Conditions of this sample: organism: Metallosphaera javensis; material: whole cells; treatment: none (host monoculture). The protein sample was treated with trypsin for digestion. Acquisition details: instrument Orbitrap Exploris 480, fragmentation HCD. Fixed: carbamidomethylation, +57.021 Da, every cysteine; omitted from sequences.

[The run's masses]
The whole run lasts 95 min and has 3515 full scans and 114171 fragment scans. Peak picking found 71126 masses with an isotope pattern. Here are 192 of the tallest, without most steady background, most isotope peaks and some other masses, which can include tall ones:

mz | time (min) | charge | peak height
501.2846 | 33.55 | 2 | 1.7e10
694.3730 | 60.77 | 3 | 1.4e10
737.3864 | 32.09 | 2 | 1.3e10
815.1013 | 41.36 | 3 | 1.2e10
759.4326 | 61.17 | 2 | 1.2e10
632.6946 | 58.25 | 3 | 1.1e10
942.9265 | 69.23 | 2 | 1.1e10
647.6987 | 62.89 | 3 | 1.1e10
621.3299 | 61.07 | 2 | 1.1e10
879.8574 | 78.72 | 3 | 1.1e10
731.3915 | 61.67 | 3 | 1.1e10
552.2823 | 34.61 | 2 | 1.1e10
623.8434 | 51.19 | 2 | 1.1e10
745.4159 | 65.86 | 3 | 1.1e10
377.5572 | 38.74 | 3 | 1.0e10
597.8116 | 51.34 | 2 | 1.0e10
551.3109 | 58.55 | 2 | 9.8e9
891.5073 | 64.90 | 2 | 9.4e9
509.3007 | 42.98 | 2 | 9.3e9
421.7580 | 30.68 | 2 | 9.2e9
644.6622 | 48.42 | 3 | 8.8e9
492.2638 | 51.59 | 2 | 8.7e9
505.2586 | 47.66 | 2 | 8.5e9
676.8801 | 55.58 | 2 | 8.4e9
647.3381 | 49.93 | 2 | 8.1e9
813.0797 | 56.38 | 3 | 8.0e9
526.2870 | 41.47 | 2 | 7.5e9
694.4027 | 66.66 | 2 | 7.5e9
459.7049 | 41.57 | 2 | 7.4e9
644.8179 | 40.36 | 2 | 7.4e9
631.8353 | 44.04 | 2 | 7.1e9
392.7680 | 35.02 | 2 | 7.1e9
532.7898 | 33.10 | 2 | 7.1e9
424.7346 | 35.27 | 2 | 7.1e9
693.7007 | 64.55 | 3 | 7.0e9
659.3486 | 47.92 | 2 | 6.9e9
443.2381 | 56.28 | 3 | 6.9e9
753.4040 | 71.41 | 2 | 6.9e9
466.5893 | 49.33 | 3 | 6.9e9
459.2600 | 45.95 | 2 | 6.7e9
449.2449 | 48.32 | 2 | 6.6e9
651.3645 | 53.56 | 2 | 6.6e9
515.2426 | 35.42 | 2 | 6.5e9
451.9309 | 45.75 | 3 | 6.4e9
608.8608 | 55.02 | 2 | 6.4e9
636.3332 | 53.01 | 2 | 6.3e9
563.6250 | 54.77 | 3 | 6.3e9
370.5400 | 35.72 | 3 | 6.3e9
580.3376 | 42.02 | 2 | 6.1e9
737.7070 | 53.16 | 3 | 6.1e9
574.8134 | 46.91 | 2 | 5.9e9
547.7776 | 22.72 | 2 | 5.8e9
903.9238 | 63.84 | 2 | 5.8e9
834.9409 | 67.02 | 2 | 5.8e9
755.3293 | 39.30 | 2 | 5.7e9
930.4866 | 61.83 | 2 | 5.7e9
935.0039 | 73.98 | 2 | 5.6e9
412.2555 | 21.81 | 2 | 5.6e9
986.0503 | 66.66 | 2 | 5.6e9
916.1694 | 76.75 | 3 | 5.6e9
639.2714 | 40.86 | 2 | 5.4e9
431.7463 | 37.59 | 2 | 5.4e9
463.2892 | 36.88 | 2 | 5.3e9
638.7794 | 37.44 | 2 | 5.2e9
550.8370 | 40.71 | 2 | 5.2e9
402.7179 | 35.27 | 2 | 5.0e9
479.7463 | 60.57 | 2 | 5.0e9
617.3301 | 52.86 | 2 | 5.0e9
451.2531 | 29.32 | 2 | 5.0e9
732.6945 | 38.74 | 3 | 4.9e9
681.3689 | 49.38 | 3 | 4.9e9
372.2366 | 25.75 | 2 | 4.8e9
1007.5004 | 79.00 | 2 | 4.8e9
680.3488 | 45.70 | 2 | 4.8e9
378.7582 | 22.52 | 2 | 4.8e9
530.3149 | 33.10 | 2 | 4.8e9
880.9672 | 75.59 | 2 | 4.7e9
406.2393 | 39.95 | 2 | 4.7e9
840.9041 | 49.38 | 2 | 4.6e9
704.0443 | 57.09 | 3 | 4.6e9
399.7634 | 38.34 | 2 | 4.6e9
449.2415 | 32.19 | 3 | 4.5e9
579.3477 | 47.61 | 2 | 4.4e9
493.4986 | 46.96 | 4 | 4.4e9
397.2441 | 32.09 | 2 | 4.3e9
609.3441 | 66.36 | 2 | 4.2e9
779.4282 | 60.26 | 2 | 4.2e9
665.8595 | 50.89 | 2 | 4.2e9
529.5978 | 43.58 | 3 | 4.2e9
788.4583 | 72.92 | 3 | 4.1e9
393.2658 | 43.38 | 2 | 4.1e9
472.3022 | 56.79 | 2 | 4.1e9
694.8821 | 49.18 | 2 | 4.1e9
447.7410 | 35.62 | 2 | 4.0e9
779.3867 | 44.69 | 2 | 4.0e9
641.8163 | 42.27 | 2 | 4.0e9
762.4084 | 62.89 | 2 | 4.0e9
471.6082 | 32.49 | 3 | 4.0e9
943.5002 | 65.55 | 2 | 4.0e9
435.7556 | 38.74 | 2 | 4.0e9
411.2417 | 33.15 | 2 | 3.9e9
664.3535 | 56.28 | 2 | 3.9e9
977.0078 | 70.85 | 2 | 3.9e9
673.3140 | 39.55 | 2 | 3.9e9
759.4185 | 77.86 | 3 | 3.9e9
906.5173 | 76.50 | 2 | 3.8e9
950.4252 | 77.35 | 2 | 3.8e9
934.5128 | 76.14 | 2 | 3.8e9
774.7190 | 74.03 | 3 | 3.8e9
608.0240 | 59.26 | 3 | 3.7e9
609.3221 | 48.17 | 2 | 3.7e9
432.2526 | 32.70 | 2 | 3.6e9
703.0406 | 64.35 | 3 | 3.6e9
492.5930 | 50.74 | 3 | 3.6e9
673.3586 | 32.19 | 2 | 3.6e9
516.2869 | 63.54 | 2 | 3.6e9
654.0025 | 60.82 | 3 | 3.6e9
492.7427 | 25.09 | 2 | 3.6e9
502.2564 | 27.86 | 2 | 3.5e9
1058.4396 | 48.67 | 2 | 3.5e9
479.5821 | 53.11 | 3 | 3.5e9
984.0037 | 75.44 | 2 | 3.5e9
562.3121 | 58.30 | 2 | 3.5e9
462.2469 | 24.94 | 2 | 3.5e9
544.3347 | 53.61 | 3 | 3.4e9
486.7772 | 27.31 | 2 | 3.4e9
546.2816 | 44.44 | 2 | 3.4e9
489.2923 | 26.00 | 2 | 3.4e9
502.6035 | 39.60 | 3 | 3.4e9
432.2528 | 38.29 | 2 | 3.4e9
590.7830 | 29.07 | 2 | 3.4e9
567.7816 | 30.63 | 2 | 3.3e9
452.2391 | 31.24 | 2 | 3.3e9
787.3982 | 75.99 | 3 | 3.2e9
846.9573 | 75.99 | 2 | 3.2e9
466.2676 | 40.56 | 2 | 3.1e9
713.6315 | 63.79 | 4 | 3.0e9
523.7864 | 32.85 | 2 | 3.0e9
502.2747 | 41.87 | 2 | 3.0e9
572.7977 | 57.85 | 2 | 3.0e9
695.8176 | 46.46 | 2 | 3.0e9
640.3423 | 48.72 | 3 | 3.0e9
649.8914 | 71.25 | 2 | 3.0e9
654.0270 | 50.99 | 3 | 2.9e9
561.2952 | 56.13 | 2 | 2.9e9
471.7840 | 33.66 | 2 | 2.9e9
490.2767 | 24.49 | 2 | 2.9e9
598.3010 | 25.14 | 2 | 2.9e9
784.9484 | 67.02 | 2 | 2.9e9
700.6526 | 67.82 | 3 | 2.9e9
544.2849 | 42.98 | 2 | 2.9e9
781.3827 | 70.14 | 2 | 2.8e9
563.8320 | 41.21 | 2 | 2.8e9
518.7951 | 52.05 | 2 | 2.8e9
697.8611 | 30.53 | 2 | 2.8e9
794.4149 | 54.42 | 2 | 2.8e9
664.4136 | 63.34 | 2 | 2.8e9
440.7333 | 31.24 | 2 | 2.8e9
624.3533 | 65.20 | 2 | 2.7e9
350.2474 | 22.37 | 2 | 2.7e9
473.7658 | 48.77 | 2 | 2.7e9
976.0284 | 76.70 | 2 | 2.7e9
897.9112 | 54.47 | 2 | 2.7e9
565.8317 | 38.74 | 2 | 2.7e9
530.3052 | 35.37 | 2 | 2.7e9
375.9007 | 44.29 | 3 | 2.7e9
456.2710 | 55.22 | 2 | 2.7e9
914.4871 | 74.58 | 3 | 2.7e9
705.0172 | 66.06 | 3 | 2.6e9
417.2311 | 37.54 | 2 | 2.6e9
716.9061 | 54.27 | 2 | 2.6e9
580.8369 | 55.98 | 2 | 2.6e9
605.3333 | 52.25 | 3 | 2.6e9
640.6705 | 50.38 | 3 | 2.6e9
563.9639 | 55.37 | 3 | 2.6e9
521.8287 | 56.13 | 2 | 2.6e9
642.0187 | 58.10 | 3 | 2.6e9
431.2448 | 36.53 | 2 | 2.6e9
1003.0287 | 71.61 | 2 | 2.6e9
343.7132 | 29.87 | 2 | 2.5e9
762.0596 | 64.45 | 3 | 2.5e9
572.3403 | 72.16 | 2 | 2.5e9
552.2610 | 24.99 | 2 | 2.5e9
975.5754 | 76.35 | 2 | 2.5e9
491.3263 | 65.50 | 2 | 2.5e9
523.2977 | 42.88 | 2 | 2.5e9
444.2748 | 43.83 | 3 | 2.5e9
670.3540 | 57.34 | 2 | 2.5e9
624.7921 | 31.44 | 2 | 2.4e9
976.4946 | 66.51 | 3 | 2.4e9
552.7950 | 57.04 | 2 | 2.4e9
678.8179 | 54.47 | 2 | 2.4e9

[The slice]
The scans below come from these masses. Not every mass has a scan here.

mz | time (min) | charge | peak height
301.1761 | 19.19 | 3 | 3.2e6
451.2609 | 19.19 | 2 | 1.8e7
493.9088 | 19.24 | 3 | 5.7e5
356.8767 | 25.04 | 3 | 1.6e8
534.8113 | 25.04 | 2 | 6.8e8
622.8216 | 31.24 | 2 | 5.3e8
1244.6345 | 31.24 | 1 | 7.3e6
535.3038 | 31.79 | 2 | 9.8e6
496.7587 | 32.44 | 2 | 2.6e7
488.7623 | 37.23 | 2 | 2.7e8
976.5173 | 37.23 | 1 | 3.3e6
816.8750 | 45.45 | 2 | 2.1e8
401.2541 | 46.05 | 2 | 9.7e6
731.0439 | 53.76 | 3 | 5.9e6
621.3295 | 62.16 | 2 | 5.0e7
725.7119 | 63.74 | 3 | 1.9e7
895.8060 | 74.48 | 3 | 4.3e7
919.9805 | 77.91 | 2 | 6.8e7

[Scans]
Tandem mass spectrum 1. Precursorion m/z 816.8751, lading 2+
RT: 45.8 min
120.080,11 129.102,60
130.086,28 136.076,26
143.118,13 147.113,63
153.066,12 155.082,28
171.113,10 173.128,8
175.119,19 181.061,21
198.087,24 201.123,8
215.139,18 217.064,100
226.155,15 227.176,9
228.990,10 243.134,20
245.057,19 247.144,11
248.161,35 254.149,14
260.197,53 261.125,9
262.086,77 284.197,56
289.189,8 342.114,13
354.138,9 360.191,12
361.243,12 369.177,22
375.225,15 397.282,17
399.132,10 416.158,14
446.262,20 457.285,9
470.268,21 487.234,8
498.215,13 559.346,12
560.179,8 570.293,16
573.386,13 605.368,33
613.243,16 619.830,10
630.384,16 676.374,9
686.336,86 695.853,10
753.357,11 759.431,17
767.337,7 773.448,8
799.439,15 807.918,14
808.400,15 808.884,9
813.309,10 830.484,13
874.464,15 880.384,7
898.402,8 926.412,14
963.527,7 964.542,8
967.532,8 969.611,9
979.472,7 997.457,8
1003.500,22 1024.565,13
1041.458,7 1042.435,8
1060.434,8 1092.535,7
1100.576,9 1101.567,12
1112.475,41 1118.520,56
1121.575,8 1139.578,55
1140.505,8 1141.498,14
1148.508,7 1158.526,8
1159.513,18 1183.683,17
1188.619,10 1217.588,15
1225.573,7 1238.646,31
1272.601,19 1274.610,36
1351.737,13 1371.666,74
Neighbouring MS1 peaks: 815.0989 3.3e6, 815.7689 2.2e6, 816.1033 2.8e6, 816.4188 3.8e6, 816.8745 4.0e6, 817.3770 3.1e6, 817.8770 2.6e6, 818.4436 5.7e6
Candidate: unknown

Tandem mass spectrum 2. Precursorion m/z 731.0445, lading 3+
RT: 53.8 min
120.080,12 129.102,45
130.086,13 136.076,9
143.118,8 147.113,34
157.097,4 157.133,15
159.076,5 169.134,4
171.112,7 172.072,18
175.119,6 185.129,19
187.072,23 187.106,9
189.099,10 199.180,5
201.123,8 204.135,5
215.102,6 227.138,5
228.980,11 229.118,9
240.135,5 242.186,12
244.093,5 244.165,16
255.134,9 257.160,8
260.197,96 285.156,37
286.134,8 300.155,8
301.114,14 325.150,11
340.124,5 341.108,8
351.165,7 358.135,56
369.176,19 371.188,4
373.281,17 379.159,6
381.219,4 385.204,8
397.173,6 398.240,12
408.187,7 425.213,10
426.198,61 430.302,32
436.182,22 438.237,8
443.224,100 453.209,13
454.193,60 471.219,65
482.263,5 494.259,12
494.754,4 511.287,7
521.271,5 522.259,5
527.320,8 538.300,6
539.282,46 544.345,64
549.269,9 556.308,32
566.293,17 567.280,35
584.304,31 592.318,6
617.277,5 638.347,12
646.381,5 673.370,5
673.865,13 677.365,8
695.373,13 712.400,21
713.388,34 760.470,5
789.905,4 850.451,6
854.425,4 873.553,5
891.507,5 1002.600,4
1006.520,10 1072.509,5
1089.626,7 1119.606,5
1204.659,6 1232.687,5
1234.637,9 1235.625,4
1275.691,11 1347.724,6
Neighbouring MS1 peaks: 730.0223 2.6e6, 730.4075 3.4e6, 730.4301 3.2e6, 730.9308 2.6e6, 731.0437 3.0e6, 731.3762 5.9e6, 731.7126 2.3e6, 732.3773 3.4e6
Candidate: VGIDVESGSLDIDTIM(ox)TGKPK - strong
Ions assigned: a2 = 129.102; y1-NH3 = 130.086; y1 = 147.113; b2 = 157.097; y2-NH3 = 227.138; a3 = 242.186; y2 = 244.165; b4 = 385.204; y9-H2O²⁺ = 494.754; y6 = 677.365; y15²⁺ = 789.905; y16²⁺ = 854.425; y9 = 1006.520; b11 = 1072.509; y10 = 1119.606; y11 = 1234.637; y12 = 1347.724

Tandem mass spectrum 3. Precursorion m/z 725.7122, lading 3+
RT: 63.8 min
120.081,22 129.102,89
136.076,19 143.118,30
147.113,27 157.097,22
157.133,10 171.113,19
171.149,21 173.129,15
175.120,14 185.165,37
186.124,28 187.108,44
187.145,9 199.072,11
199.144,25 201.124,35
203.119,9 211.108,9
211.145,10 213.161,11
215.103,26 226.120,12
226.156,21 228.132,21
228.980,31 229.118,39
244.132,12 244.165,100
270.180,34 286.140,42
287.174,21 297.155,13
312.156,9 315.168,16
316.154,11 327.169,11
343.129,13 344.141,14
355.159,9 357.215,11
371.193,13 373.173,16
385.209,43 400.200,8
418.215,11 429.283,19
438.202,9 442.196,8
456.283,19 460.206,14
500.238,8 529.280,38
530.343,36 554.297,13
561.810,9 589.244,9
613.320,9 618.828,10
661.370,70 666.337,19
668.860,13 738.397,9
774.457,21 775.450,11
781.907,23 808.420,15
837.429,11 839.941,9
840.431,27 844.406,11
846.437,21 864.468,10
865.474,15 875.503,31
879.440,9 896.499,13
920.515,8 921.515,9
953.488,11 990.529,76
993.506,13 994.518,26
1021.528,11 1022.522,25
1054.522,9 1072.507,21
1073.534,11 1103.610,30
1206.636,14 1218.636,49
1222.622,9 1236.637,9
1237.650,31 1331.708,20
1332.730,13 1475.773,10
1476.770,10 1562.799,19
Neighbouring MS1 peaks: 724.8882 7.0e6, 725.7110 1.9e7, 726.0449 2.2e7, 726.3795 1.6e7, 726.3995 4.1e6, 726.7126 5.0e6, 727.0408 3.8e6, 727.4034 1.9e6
Compared with scan 2, this peptide measures about 16.00 Da lighter. Shared peaks include scan 2's b2, b4, b11, y1 and y2. Moved by the same mass: that scan's y6 to 661.370, y9 to 990.529, y10 to 1103.610, y11 to 1218.636, y12 to 1331.708.
Candidate: VGIDVESGSLDIDTIMTGKPK - very strong
Ions assigned: a2 = 129.102; y1 = 147.113; b2 = 157.097; y2-H2O = 226.156; y2 = 244.165; b3 = 270.180; int. GID = 286.140; int. TGK = 287.174; a4 = 357.215; int. VESG = 373.173; b4 = 385.209; int. MTGK = 418.215; y4 = 429.283; b6 = 613.320; y6 = 661.370; y14²⁺ = 738.397; y7 = 774.457; y15²⁺ = 781.907; y16-H2O²⁺ = 837.429; b9 = 844.406; y16²⁺ = 846.437; y8 = 875.503; y18²⁺ = 953.488; y9 = 990.529; b11-H2O = 1054.522; b11 = 1072.507; y10 = 1103.610; y11 = 1218.636; y12 = 1331.708; y14 = 1475.773; y14 isotope = 1476.770; y15 = 1562.799

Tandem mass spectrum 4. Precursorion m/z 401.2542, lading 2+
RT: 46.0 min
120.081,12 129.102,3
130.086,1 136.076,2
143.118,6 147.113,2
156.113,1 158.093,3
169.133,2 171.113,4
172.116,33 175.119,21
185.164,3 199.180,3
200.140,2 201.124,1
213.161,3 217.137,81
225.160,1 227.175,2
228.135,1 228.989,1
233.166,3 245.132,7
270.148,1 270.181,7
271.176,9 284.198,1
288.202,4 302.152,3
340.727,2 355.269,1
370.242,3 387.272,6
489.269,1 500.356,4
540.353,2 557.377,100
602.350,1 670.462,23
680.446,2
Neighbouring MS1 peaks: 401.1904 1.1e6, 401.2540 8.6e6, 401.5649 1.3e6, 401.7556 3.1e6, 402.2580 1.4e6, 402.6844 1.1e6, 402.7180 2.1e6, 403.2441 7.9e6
Candidate: MIGIVLR - very strong
Ions assigned: int. IG-CO = 143.118; y1-NH3 = 158.093; int. IG = 171.113; y1 = 175.119; int. IV-CO = 185.164; int. IV = 213.161; a2 = 217.137; b2 = 245.132; int. GIV = 270.181; y2-NH3 = 271.176; int. IGI = 284.198; y2 = 288.202; b3 = 302.152; y3-NH3 = 370.242; y3 = 387.272; y4 = 500.356; y5-NH3 = 540.353; y5 = 557.377; y6 = 670.462

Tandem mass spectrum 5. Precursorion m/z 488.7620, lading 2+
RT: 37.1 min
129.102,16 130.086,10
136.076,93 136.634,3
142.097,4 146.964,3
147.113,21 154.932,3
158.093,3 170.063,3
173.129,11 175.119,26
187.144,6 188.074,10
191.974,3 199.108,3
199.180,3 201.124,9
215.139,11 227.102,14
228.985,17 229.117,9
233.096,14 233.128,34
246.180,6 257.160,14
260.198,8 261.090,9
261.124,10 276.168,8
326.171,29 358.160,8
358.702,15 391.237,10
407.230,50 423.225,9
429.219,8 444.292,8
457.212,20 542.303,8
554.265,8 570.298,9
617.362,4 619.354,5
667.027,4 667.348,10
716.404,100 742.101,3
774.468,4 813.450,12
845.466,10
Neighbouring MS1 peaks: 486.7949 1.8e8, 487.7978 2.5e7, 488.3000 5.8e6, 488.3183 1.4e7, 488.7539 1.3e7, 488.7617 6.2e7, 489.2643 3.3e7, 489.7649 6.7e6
Candidate: YPPEVMLK - very strong
Ions assigned: y1-H2O = 129.102; y1-NH3 = 130.086; Y immonium = 136.076; y1 = 147.113; int. PE-CO = 199.108; int. EV-CO = 201.124; int. PE = 227.102; int. EV = 229.117; a2 = 233.128; y2 = 260.198; b2 = 261.124; int. PEV = 326.171; y6²⁺ = 358.702; y3 = 391.237; y7²⁺ = 407.230; int. PPEV = 423.225; int. PEVM = 457.212; int. PPEVM = 554.265; int. PEVML = 570.298; y5 = 619.354; int. PPEVML = 667.348; y6 = 716.404; y7 = 813.450

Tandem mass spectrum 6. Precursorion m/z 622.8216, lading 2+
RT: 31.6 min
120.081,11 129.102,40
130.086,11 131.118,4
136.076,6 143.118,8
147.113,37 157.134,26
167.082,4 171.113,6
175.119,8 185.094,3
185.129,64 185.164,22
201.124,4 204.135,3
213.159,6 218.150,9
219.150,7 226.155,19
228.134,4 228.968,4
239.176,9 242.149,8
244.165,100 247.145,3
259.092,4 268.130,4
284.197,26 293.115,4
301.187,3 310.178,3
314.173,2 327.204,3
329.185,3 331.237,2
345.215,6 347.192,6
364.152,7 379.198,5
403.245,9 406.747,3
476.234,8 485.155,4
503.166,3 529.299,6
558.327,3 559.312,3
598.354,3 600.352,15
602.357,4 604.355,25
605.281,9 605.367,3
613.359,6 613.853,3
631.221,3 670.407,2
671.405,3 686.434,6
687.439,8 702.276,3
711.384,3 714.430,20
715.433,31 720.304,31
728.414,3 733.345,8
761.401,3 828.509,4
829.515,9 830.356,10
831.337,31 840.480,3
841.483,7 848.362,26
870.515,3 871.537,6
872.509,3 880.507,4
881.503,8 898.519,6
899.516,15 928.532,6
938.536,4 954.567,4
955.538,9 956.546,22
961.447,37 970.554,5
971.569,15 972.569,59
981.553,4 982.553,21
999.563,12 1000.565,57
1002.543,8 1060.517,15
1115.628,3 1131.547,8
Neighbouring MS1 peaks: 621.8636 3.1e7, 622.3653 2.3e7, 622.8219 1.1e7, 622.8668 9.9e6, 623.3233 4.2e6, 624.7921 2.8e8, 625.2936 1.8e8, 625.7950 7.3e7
Candidate: LAVIQDEEEAK - very strong
Ions assigned: y1-H2O = 129.102; y1-NH3 = 130.086; y1 = 147.113; a2 = 157.134; b2 = 185.129; y2-NH3 = 201.124; y2 = 218.150; b3 = 284.197; y3-H2O = 329.185; y3 = 347.192; y4 = 476.234; y5 = 605.281; y6 = 720.304; y7-H2O = 830.356; y7-NH3 = 831.337; y7 = 848.362; y8 = 961.447; y9 = 1060.517; y10 = 1131.547

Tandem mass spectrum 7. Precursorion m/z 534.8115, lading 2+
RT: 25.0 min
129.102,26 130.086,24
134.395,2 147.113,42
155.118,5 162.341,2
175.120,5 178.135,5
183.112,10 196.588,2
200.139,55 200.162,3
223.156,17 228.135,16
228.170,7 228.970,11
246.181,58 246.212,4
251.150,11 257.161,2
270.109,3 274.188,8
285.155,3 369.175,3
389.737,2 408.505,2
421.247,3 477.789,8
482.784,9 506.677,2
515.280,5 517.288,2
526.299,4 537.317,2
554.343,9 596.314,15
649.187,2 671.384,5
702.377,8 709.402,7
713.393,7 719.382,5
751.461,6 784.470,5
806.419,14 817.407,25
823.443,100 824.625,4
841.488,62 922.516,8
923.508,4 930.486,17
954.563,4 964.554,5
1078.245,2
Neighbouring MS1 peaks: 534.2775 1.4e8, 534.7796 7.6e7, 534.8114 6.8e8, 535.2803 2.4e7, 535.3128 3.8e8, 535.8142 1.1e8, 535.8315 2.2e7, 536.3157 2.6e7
Candidate: NLGLRPGDVK - very strong
Ions assigned: y1-H2O = 129.102; y1-NH3 = 130.086; y1 = 147.113; a2 = 200.139; b2 = 228.135; y2-H2O = 228.170; y2 = 246.181; a3 = 257.161; int. PGD = 270.109; b3 = 285.155; int. PGDV = 369.175; y8²⁺ = 421.247; y9²⁺ = 477.789; y5 = 515.280; parent-NH3²⁺ = 526.299; b5-NH3 = 537.317; b5 = 554.343; y6 = 671.384; y7 = 784.470; b8-NH3 = 806.419; b8 = 823.443; y8 = 841.488; b9 = 922.516; y9 = 954.563

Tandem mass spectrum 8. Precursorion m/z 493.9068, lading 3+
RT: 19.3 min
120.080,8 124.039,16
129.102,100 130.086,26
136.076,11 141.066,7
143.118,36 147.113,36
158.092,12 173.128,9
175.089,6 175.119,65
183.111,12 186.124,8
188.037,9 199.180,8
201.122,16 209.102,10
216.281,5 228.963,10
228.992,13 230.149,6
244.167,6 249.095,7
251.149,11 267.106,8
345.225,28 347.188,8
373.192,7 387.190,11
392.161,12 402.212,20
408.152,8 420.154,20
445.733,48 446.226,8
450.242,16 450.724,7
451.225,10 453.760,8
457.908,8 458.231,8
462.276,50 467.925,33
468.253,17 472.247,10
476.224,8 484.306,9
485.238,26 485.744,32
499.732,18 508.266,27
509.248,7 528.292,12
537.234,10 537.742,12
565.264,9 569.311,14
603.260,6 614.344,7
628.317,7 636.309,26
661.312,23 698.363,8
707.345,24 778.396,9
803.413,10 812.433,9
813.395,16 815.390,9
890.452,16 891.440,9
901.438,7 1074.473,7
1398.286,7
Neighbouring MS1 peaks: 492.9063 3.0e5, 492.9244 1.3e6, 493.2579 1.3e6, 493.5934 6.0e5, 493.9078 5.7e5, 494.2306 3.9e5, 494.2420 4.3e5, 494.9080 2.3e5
Candidate: HEQAAVHAADGFAR - very strong
Ions assigned: F immonium = 120.080; y1-NH3 = 158.092; y1 = 175.119; b2-H2O = 249.095; b2 = 267.106; b7²⁺ = 387.190; y4 = 450.242; b9²⁺ = 458.231; y9²⁺ = 472.247; a5 = 509.248; b5 = 537.234; y5 = 565.264; b6 = 636.309; y7 = 707.345

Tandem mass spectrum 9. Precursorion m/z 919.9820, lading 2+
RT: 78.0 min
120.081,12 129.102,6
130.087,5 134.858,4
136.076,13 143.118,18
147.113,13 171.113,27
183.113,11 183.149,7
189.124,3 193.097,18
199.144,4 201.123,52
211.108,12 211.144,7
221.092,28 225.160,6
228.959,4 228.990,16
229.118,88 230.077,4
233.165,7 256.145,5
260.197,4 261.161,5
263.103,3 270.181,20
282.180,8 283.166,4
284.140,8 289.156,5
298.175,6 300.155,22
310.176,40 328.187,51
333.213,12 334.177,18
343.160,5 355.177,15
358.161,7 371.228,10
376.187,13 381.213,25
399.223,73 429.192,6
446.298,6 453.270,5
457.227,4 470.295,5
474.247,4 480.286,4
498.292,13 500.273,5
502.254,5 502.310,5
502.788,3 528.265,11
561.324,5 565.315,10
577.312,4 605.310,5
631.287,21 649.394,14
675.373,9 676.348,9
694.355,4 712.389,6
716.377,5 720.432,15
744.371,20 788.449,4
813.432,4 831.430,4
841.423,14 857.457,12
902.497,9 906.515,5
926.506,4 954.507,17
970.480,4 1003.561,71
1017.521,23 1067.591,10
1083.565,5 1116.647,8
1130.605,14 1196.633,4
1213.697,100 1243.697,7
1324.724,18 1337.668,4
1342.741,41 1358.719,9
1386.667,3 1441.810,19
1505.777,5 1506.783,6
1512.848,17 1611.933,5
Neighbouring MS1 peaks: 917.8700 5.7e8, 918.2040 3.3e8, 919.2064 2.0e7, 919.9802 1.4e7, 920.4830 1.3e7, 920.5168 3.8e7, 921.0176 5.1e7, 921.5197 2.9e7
Candidate: GYLFDLLDNLNDISVK - very strong
Ions assigned: F immonium = 120.081; y1-H2O = 129.102; y1-NH3 = 130.087; Y immonium = 136.076; y1 = 147.113; a2 = 193.097; b2 = 221.092; y3 = 333.213; b3 = 334.177; y4 = 446.298; y5 = 561.324; y6 = 675.373; y7 = 788.449; y8 = 902.497; y9 = 1017.521; y10 = 1130.605; y11 = 1243.697; y12 = 1358.719; y13 = 1505.777; y13 isotope = 1506.783

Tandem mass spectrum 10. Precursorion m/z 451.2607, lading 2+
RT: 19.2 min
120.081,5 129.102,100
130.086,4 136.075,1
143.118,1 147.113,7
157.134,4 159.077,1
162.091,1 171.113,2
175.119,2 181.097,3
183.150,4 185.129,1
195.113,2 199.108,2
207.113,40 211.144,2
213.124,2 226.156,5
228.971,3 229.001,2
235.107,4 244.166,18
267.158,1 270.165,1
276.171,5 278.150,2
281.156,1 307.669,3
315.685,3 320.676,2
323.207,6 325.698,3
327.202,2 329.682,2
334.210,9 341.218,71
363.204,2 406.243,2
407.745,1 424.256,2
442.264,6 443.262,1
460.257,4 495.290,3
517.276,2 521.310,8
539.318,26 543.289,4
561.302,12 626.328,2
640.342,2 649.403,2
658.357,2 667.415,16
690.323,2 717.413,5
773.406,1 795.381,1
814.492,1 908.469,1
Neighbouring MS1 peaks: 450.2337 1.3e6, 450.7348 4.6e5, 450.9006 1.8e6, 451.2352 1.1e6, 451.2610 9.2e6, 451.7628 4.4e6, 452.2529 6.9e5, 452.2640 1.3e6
Candidate: SFKPTPPK - very strong
Ions assigned: F immonium = 120.081; y1-H2O = 129.102; y1-NH3 = 130.086; y1 = 147.113; int. PT-CO = 171.113; int. PT-H2O = 181.097; int. PP = 195.113; int. PT = 199.108; a2 = 207.113; y4-NH3²⁺ = 213.124; y2-H2O = 226.156; b2 = 235.107; y2 = 244.166; y5²⁺ = 270.165; int. FK = 276.171; b5²⁺ = 281.156; b6-H2O²⁺ = 320.676; y3-H2O = 323.207; y6-NH3²⁺ = 325.698; int. KPT = 327.202; b6²⁺ = 329.682; y6²⁺ = 334.210; y3 = 341.218; b3 = 363.204; y7²⁺ = 407.745; y4-H2O = 424.256; y4 = 442.264; b4 = 460.257; y5-H2O = 521.310; y5 = 539.318; b5-H2O = 543.289; b5 = 561.302; b6-H2O = 640.342; y6-H2O = 649.403; b6 = 658.357; y6 = 667.415; y7 = 814.492

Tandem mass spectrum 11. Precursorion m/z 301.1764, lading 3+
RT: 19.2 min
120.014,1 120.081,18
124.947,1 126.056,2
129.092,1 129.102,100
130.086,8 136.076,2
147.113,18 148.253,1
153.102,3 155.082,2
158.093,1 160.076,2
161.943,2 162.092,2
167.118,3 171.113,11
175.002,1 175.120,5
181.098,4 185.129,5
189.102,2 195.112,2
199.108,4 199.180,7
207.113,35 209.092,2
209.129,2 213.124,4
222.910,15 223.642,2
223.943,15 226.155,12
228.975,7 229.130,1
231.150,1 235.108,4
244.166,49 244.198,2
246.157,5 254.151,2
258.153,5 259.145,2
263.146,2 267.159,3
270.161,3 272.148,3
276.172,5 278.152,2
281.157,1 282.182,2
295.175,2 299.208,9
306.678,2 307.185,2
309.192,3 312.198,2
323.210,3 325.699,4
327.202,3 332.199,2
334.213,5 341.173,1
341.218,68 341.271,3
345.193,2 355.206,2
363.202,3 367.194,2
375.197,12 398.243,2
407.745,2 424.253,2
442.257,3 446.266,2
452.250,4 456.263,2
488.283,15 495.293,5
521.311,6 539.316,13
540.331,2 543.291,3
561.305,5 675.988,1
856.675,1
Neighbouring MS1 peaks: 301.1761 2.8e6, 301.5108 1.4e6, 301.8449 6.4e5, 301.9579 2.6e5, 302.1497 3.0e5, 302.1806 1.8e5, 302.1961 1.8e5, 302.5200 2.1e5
The same neutral mass as scan 10, at another charge and at about the same time. The peaks in common include that scan's b5²⁺, y1, y2, y3, y5, y5²⁺, y6²⁺ and y7²⁺.
Candidate: SFKPTPPK - very strong
Ions assigned: F immonium = 120.081; y1-H2O = 129.102; y1-NH3 = 130.086; y1 = 147.113; int. PP-CO = 167.118; y3²⁺ = 171.113; int. PT-H2O = 181.098; int. PP = 195.112; int. PT = 199.108; a2 = 207.113; y4-NH3²⁺ = 213.124; y2-H2O = 226.155; b2 = 235.108; y2 = 244.166; y5²⁺ = 270.161; b5-H2O²⁺ = 272.148; int. FK = 276.172; b5²⁺ = 281.157; parent-H2O³⁺ = 295.175; int. KPT-H2O = 309.192; y3-H2O = 323.210; y6-NH3²⁺ = 325.699; int. KPT = 327.202; y6²⁺ = 334.213; y3 = 341.218; b3-H2O = 345.193; b3 = 363.202; y7²⁺ = 407.745; y4-H2O = 424.253; y5-H2O = 521.311; y5 = 539.316; b5-H2O = 543.291; b5 = 561.305

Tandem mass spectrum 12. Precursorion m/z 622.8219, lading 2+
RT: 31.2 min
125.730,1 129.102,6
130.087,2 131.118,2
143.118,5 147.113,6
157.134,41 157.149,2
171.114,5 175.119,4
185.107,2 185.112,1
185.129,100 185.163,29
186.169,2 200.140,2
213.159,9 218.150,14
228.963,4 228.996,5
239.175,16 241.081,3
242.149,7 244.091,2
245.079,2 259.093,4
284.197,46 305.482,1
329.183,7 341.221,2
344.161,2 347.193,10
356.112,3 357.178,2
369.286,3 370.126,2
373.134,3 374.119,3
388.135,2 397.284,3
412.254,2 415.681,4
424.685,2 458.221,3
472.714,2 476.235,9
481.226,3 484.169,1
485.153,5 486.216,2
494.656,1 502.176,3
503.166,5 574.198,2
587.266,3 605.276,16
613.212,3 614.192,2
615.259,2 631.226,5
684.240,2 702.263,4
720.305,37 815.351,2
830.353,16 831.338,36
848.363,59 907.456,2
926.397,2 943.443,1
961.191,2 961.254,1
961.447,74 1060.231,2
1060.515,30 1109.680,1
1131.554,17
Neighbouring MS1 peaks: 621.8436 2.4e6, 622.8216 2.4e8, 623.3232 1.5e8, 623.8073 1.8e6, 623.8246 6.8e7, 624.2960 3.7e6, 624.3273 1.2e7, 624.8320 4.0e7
The same precursor as scan 6 and at about the same time. Shared peaks include scan 6's y3, y4, y5, y6, y7, y8, y9 and y10.
Candidate: LAVIQDEEEAK - very strong
Ions assigned: y1-H2O = 129.102; y1-NH3 = 130.087; int. AV-CO = 143.118; y1 = 147.113; a2 = 157.134; int. AV = 171.114; b2 = 185.129; int. VI-CO = 185.163; int. VI-CO isotope = 186.169; y2-H2O = 200.140; int. VI = 213.159; y2 = 218.150; int. EE-H2O = 241.081; int. IQ = 242.149; int. QD = 244.091; int. DE = 245.079; int. EE = 259.093; b3 = 284.197; y3-H2O = 329.183; y3 = 347.193; int. IQD = 357.178; a4 = 369.286; int. EEE-H2O = 370.126; int. QDE = 373.134; int. DEE = 374.119; int. EEE = 388.135; b4 = 397.284; int. AVIQ = 412.254; y7-H2O²⁺ = 415.681; y7²⁺ = 424.685; y4-H2O = 458.221; y8-NH3²⁺ = 472.714; y4 = 476.235; y8²⁺ = 481.226; int. IQDE = 486.216; int. QDEE = 502.176; int. DEEE = 503.166; y5-H2O = 587.266; y5 = 605.276; y6 = 720.305; y7-H2O = 830.353; y7-NH3 = 831.338; y7 = 848.363; y8-H2O = 943.443; y8 = 961.447; y9 = 1060.515; y10 = 1131.554

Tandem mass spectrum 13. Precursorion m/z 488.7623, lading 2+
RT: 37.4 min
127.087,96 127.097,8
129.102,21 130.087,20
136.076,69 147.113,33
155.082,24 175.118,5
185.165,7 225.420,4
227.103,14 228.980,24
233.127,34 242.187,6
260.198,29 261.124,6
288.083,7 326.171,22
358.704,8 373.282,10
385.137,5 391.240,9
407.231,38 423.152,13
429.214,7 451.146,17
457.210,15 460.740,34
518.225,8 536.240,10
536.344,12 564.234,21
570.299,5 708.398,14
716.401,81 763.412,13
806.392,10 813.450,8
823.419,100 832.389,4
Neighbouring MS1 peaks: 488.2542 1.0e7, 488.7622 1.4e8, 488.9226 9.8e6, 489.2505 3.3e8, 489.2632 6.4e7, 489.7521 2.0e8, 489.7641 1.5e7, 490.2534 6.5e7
Same precursor as scan 5 and at about the same time. Recurring here: that scan's b2, y1, y2, y3, y6, y6²⁺, y7 and y7²⁺.
Candidate: YPPEVMLK - strong
Ions assigned: y1-H2O = 129.102; y1-NH3 = 130.087; Y immonium = 136.076; y1 = 147.113; a2 = 233.127; y2-H2O = 242.187; y2 = 260.198; b2 = 261.124; int. PEV = 326.171; y6²⁺ = 358.704; y3 = 391.240; y7²⁺ = 407.231; int. PEVM = 457.210; int. PEVML = 570.299; y6 = 716.401; y7 = 813.450

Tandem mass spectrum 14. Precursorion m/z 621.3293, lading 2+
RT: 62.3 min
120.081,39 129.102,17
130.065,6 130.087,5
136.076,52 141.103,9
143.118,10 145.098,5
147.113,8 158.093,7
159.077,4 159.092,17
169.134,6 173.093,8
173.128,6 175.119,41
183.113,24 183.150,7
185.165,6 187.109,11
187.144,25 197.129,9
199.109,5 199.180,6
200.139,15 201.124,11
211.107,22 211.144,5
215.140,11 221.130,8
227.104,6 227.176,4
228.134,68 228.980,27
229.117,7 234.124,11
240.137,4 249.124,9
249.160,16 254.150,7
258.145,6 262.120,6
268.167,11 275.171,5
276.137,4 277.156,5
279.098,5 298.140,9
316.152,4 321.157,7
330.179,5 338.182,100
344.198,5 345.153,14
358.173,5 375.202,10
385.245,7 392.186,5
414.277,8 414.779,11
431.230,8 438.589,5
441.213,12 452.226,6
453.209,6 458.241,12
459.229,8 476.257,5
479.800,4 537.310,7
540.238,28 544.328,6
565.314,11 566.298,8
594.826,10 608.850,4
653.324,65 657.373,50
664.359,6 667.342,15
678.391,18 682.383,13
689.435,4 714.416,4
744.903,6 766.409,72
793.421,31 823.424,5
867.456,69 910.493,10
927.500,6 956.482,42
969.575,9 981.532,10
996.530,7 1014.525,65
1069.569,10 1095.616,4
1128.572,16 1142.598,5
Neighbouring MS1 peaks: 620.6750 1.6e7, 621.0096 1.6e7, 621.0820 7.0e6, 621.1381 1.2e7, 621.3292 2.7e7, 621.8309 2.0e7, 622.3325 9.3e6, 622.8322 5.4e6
Candidate: ATIYDIINYR - very strong
Ions assigned: Y immonium = 136.076; a2 = 145.098; y1-NH3 = 158.093; b2 = 173.093; y1 = 175.119; b3-H2O = 268.167; y2-NH3 = 321.157; y2 = 338.182; b4-H2O = 431.230; y3 = 452.226; y4 = 565.314; y5 = 678.391; y6 = 793.421; y7 = 956.482; y8 = 1069.569

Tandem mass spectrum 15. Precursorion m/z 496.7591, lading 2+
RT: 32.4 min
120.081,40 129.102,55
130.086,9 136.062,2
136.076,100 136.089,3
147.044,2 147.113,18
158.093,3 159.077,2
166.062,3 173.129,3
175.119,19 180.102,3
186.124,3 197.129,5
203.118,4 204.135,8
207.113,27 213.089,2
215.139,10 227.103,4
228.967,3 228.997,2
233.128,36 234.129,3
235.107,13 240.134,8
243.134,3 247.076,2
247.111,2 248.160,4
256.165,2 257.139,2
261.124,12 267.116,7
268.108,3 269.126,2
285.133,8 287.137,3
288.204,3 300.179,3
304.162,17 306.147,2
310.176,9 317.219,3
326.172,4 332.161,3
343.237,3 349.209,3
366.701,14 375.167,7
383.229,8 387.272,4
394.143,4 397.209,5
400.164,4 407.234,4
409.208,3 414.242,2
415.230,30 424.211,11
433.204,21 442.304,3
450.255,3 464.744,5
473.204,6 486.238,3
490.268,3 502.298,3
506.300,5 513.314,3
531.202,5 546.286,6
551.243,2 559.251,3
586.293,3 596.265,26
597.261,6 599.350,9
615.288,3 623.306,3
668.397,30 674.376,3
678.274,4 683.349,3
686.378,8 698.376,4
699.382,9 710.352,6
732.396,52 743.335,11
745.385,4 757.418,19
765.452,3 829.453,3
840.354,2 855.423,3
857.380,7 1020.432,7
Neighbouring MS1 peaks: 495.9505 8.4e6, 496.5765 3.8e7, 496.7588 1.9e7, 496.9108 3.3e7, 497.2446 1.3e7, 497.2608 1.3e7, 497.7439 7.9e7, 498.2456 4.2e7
Compared with scan 13, this peptide measures about 15.99 Da heavier. The peaks in common include scan 13's b2 and y1. Shifted by that mass, divided by the ion's charge: scan 13's y3 to 407.234, y6 to 732.396, y6²⁺ to 366.701, y7 to 829.453, y7²⁺ to 415.230.
Candidate: YPPEVM(ox)LK - strong
Ions assigned: y1-H2O = 129.102; y1-NH3 = 130.086; Y immonium = 136.076; y1 = 147.113; a2 = 233.128; b2 = 261.124; int. PEV = 326.172; y3-CH4SO = 343.237; y6²⁺ = 366.701; y7-CH4SO²⁺ = 383.229; y3 = 407.234; y7²⁺ = 415.230; y4-CH4SO = 442.304; int. PEVM(ox) = 473.204; y4 = 506.300; b5 = 586.293; y6-CH4SO = 668.397; int. PPEVM(ox)L = 683.349; y6 = 732.396; y7-CH4SO = 765.452; y7 = 829.453
Further peaks fit a co-eluting peptide: LEKPYNFYEER [z=3] - y1 = 175.119; b2 = 243.134; y2 = 304.162; y3 = 433.204; y4 = 596.265; y5 = 743.335; b6 = 745.385; y6 = 857.380

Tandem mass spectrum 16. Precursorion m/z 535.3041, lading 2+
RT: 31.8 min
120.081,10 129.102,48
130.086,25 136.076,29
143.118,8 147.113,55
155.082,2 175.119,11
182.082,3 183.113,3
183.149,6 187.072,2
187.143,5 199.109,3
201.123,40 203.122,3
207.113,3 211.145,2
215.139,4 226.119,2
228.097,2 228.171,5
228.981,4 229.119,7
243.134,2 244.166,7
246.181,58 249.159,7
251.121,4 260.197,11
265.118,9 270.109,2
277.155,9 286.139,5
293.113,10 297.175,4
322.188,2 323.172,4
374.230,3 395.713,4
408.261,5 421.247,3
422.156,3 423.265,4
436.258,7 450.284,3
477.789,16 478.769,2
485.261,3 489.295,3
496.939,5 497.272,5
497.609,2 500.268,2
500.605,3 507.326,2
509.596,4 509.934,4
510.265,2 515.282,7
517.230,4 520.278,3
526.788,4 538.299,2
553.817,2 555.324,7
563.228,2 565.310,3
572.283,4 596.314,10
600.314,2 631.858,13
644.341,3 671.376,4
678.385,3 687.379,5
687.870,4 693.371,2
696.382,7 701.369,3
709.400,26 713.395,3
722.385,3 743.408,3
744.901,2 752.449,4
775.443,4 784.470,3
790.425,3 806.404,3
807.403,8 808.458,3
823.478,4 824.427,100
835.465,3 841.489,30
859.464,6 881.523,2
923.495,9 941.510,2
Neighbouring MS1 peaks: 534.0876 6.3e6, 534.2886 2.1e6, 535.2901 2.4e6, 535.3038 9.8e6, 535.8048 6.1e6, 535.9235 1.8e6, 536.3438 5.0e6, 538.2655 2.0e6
Compared with scan 7, this peptide measures about 0.99 Da heavier. Shared peaks include scan 7's y1, y2, y5, y7, y8, y8²⁺ and y9²⁺. Shifted by that mass: scan 7's b2 to 229.119, b3 to 286.139, b5 to 555.324, b8 to 824.427, b9 to 923.495.
Candidate: N(deam)LGLRPGDVK - very strong
Ions assigned: y1-H2O = 129.102; y1-NH3 = 130.086; y1 = 147.113; int. PG = 155.082; a2 = 201.123; y2-H2O = 228.171; b2 = 229.119; y2 = 246.181; int. PGD = 270.109; b3 = 286.139; y8²⁺ = 421.247; y9²⁺ = 477.789; y5-H2O = 497.272; y5 = 515.282; parent-NH3²⁺ = 526.788; b5-NH3 = 538.299; b5 = 555.324; b7 = 709.400; y7 = 784.470; b8-NH3 = 807.403; y8-H2O = 823.478; b8 = 824.427; y8 = 841.489; b9 = 923.495

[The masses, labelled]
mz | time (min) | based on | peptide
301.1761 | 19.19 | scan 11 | SFKPTPPK
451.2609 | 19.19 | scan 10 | SFKPTPPK
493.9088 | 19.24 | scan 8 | HEQAAVHAADGFAR
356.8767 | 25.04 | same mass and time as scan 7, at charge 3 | NLGLRPGDVK
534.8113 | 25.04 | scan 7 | NLGLRPGDVK
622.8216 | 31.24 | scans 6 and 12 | LAVIQDEEEAK
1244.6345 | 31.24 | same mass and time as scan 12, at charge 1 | LAVIQDEEEAK
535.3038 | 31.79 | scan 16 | N(deam)LGLRPGDVK
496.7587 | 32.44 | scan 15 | YPPEVM(ox)LK
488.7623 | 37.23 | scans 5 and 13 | YPPEVMLK
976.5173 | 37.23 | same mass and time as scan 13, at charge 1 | YPPEVMLK
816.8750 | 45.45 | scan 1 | no label
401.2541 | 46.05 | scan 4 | MIGIVLR
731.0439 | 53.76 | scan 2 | VGIDVESGSLDIDTIM(ox)TGKPK
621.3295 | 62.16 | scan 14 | ATIYDIINYR
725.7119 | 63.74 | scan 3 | VGIDVESGSLDIDTIMTGKPK
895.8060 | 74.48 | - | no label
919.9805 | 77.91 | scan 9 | GYLFDLLDNLNDISVK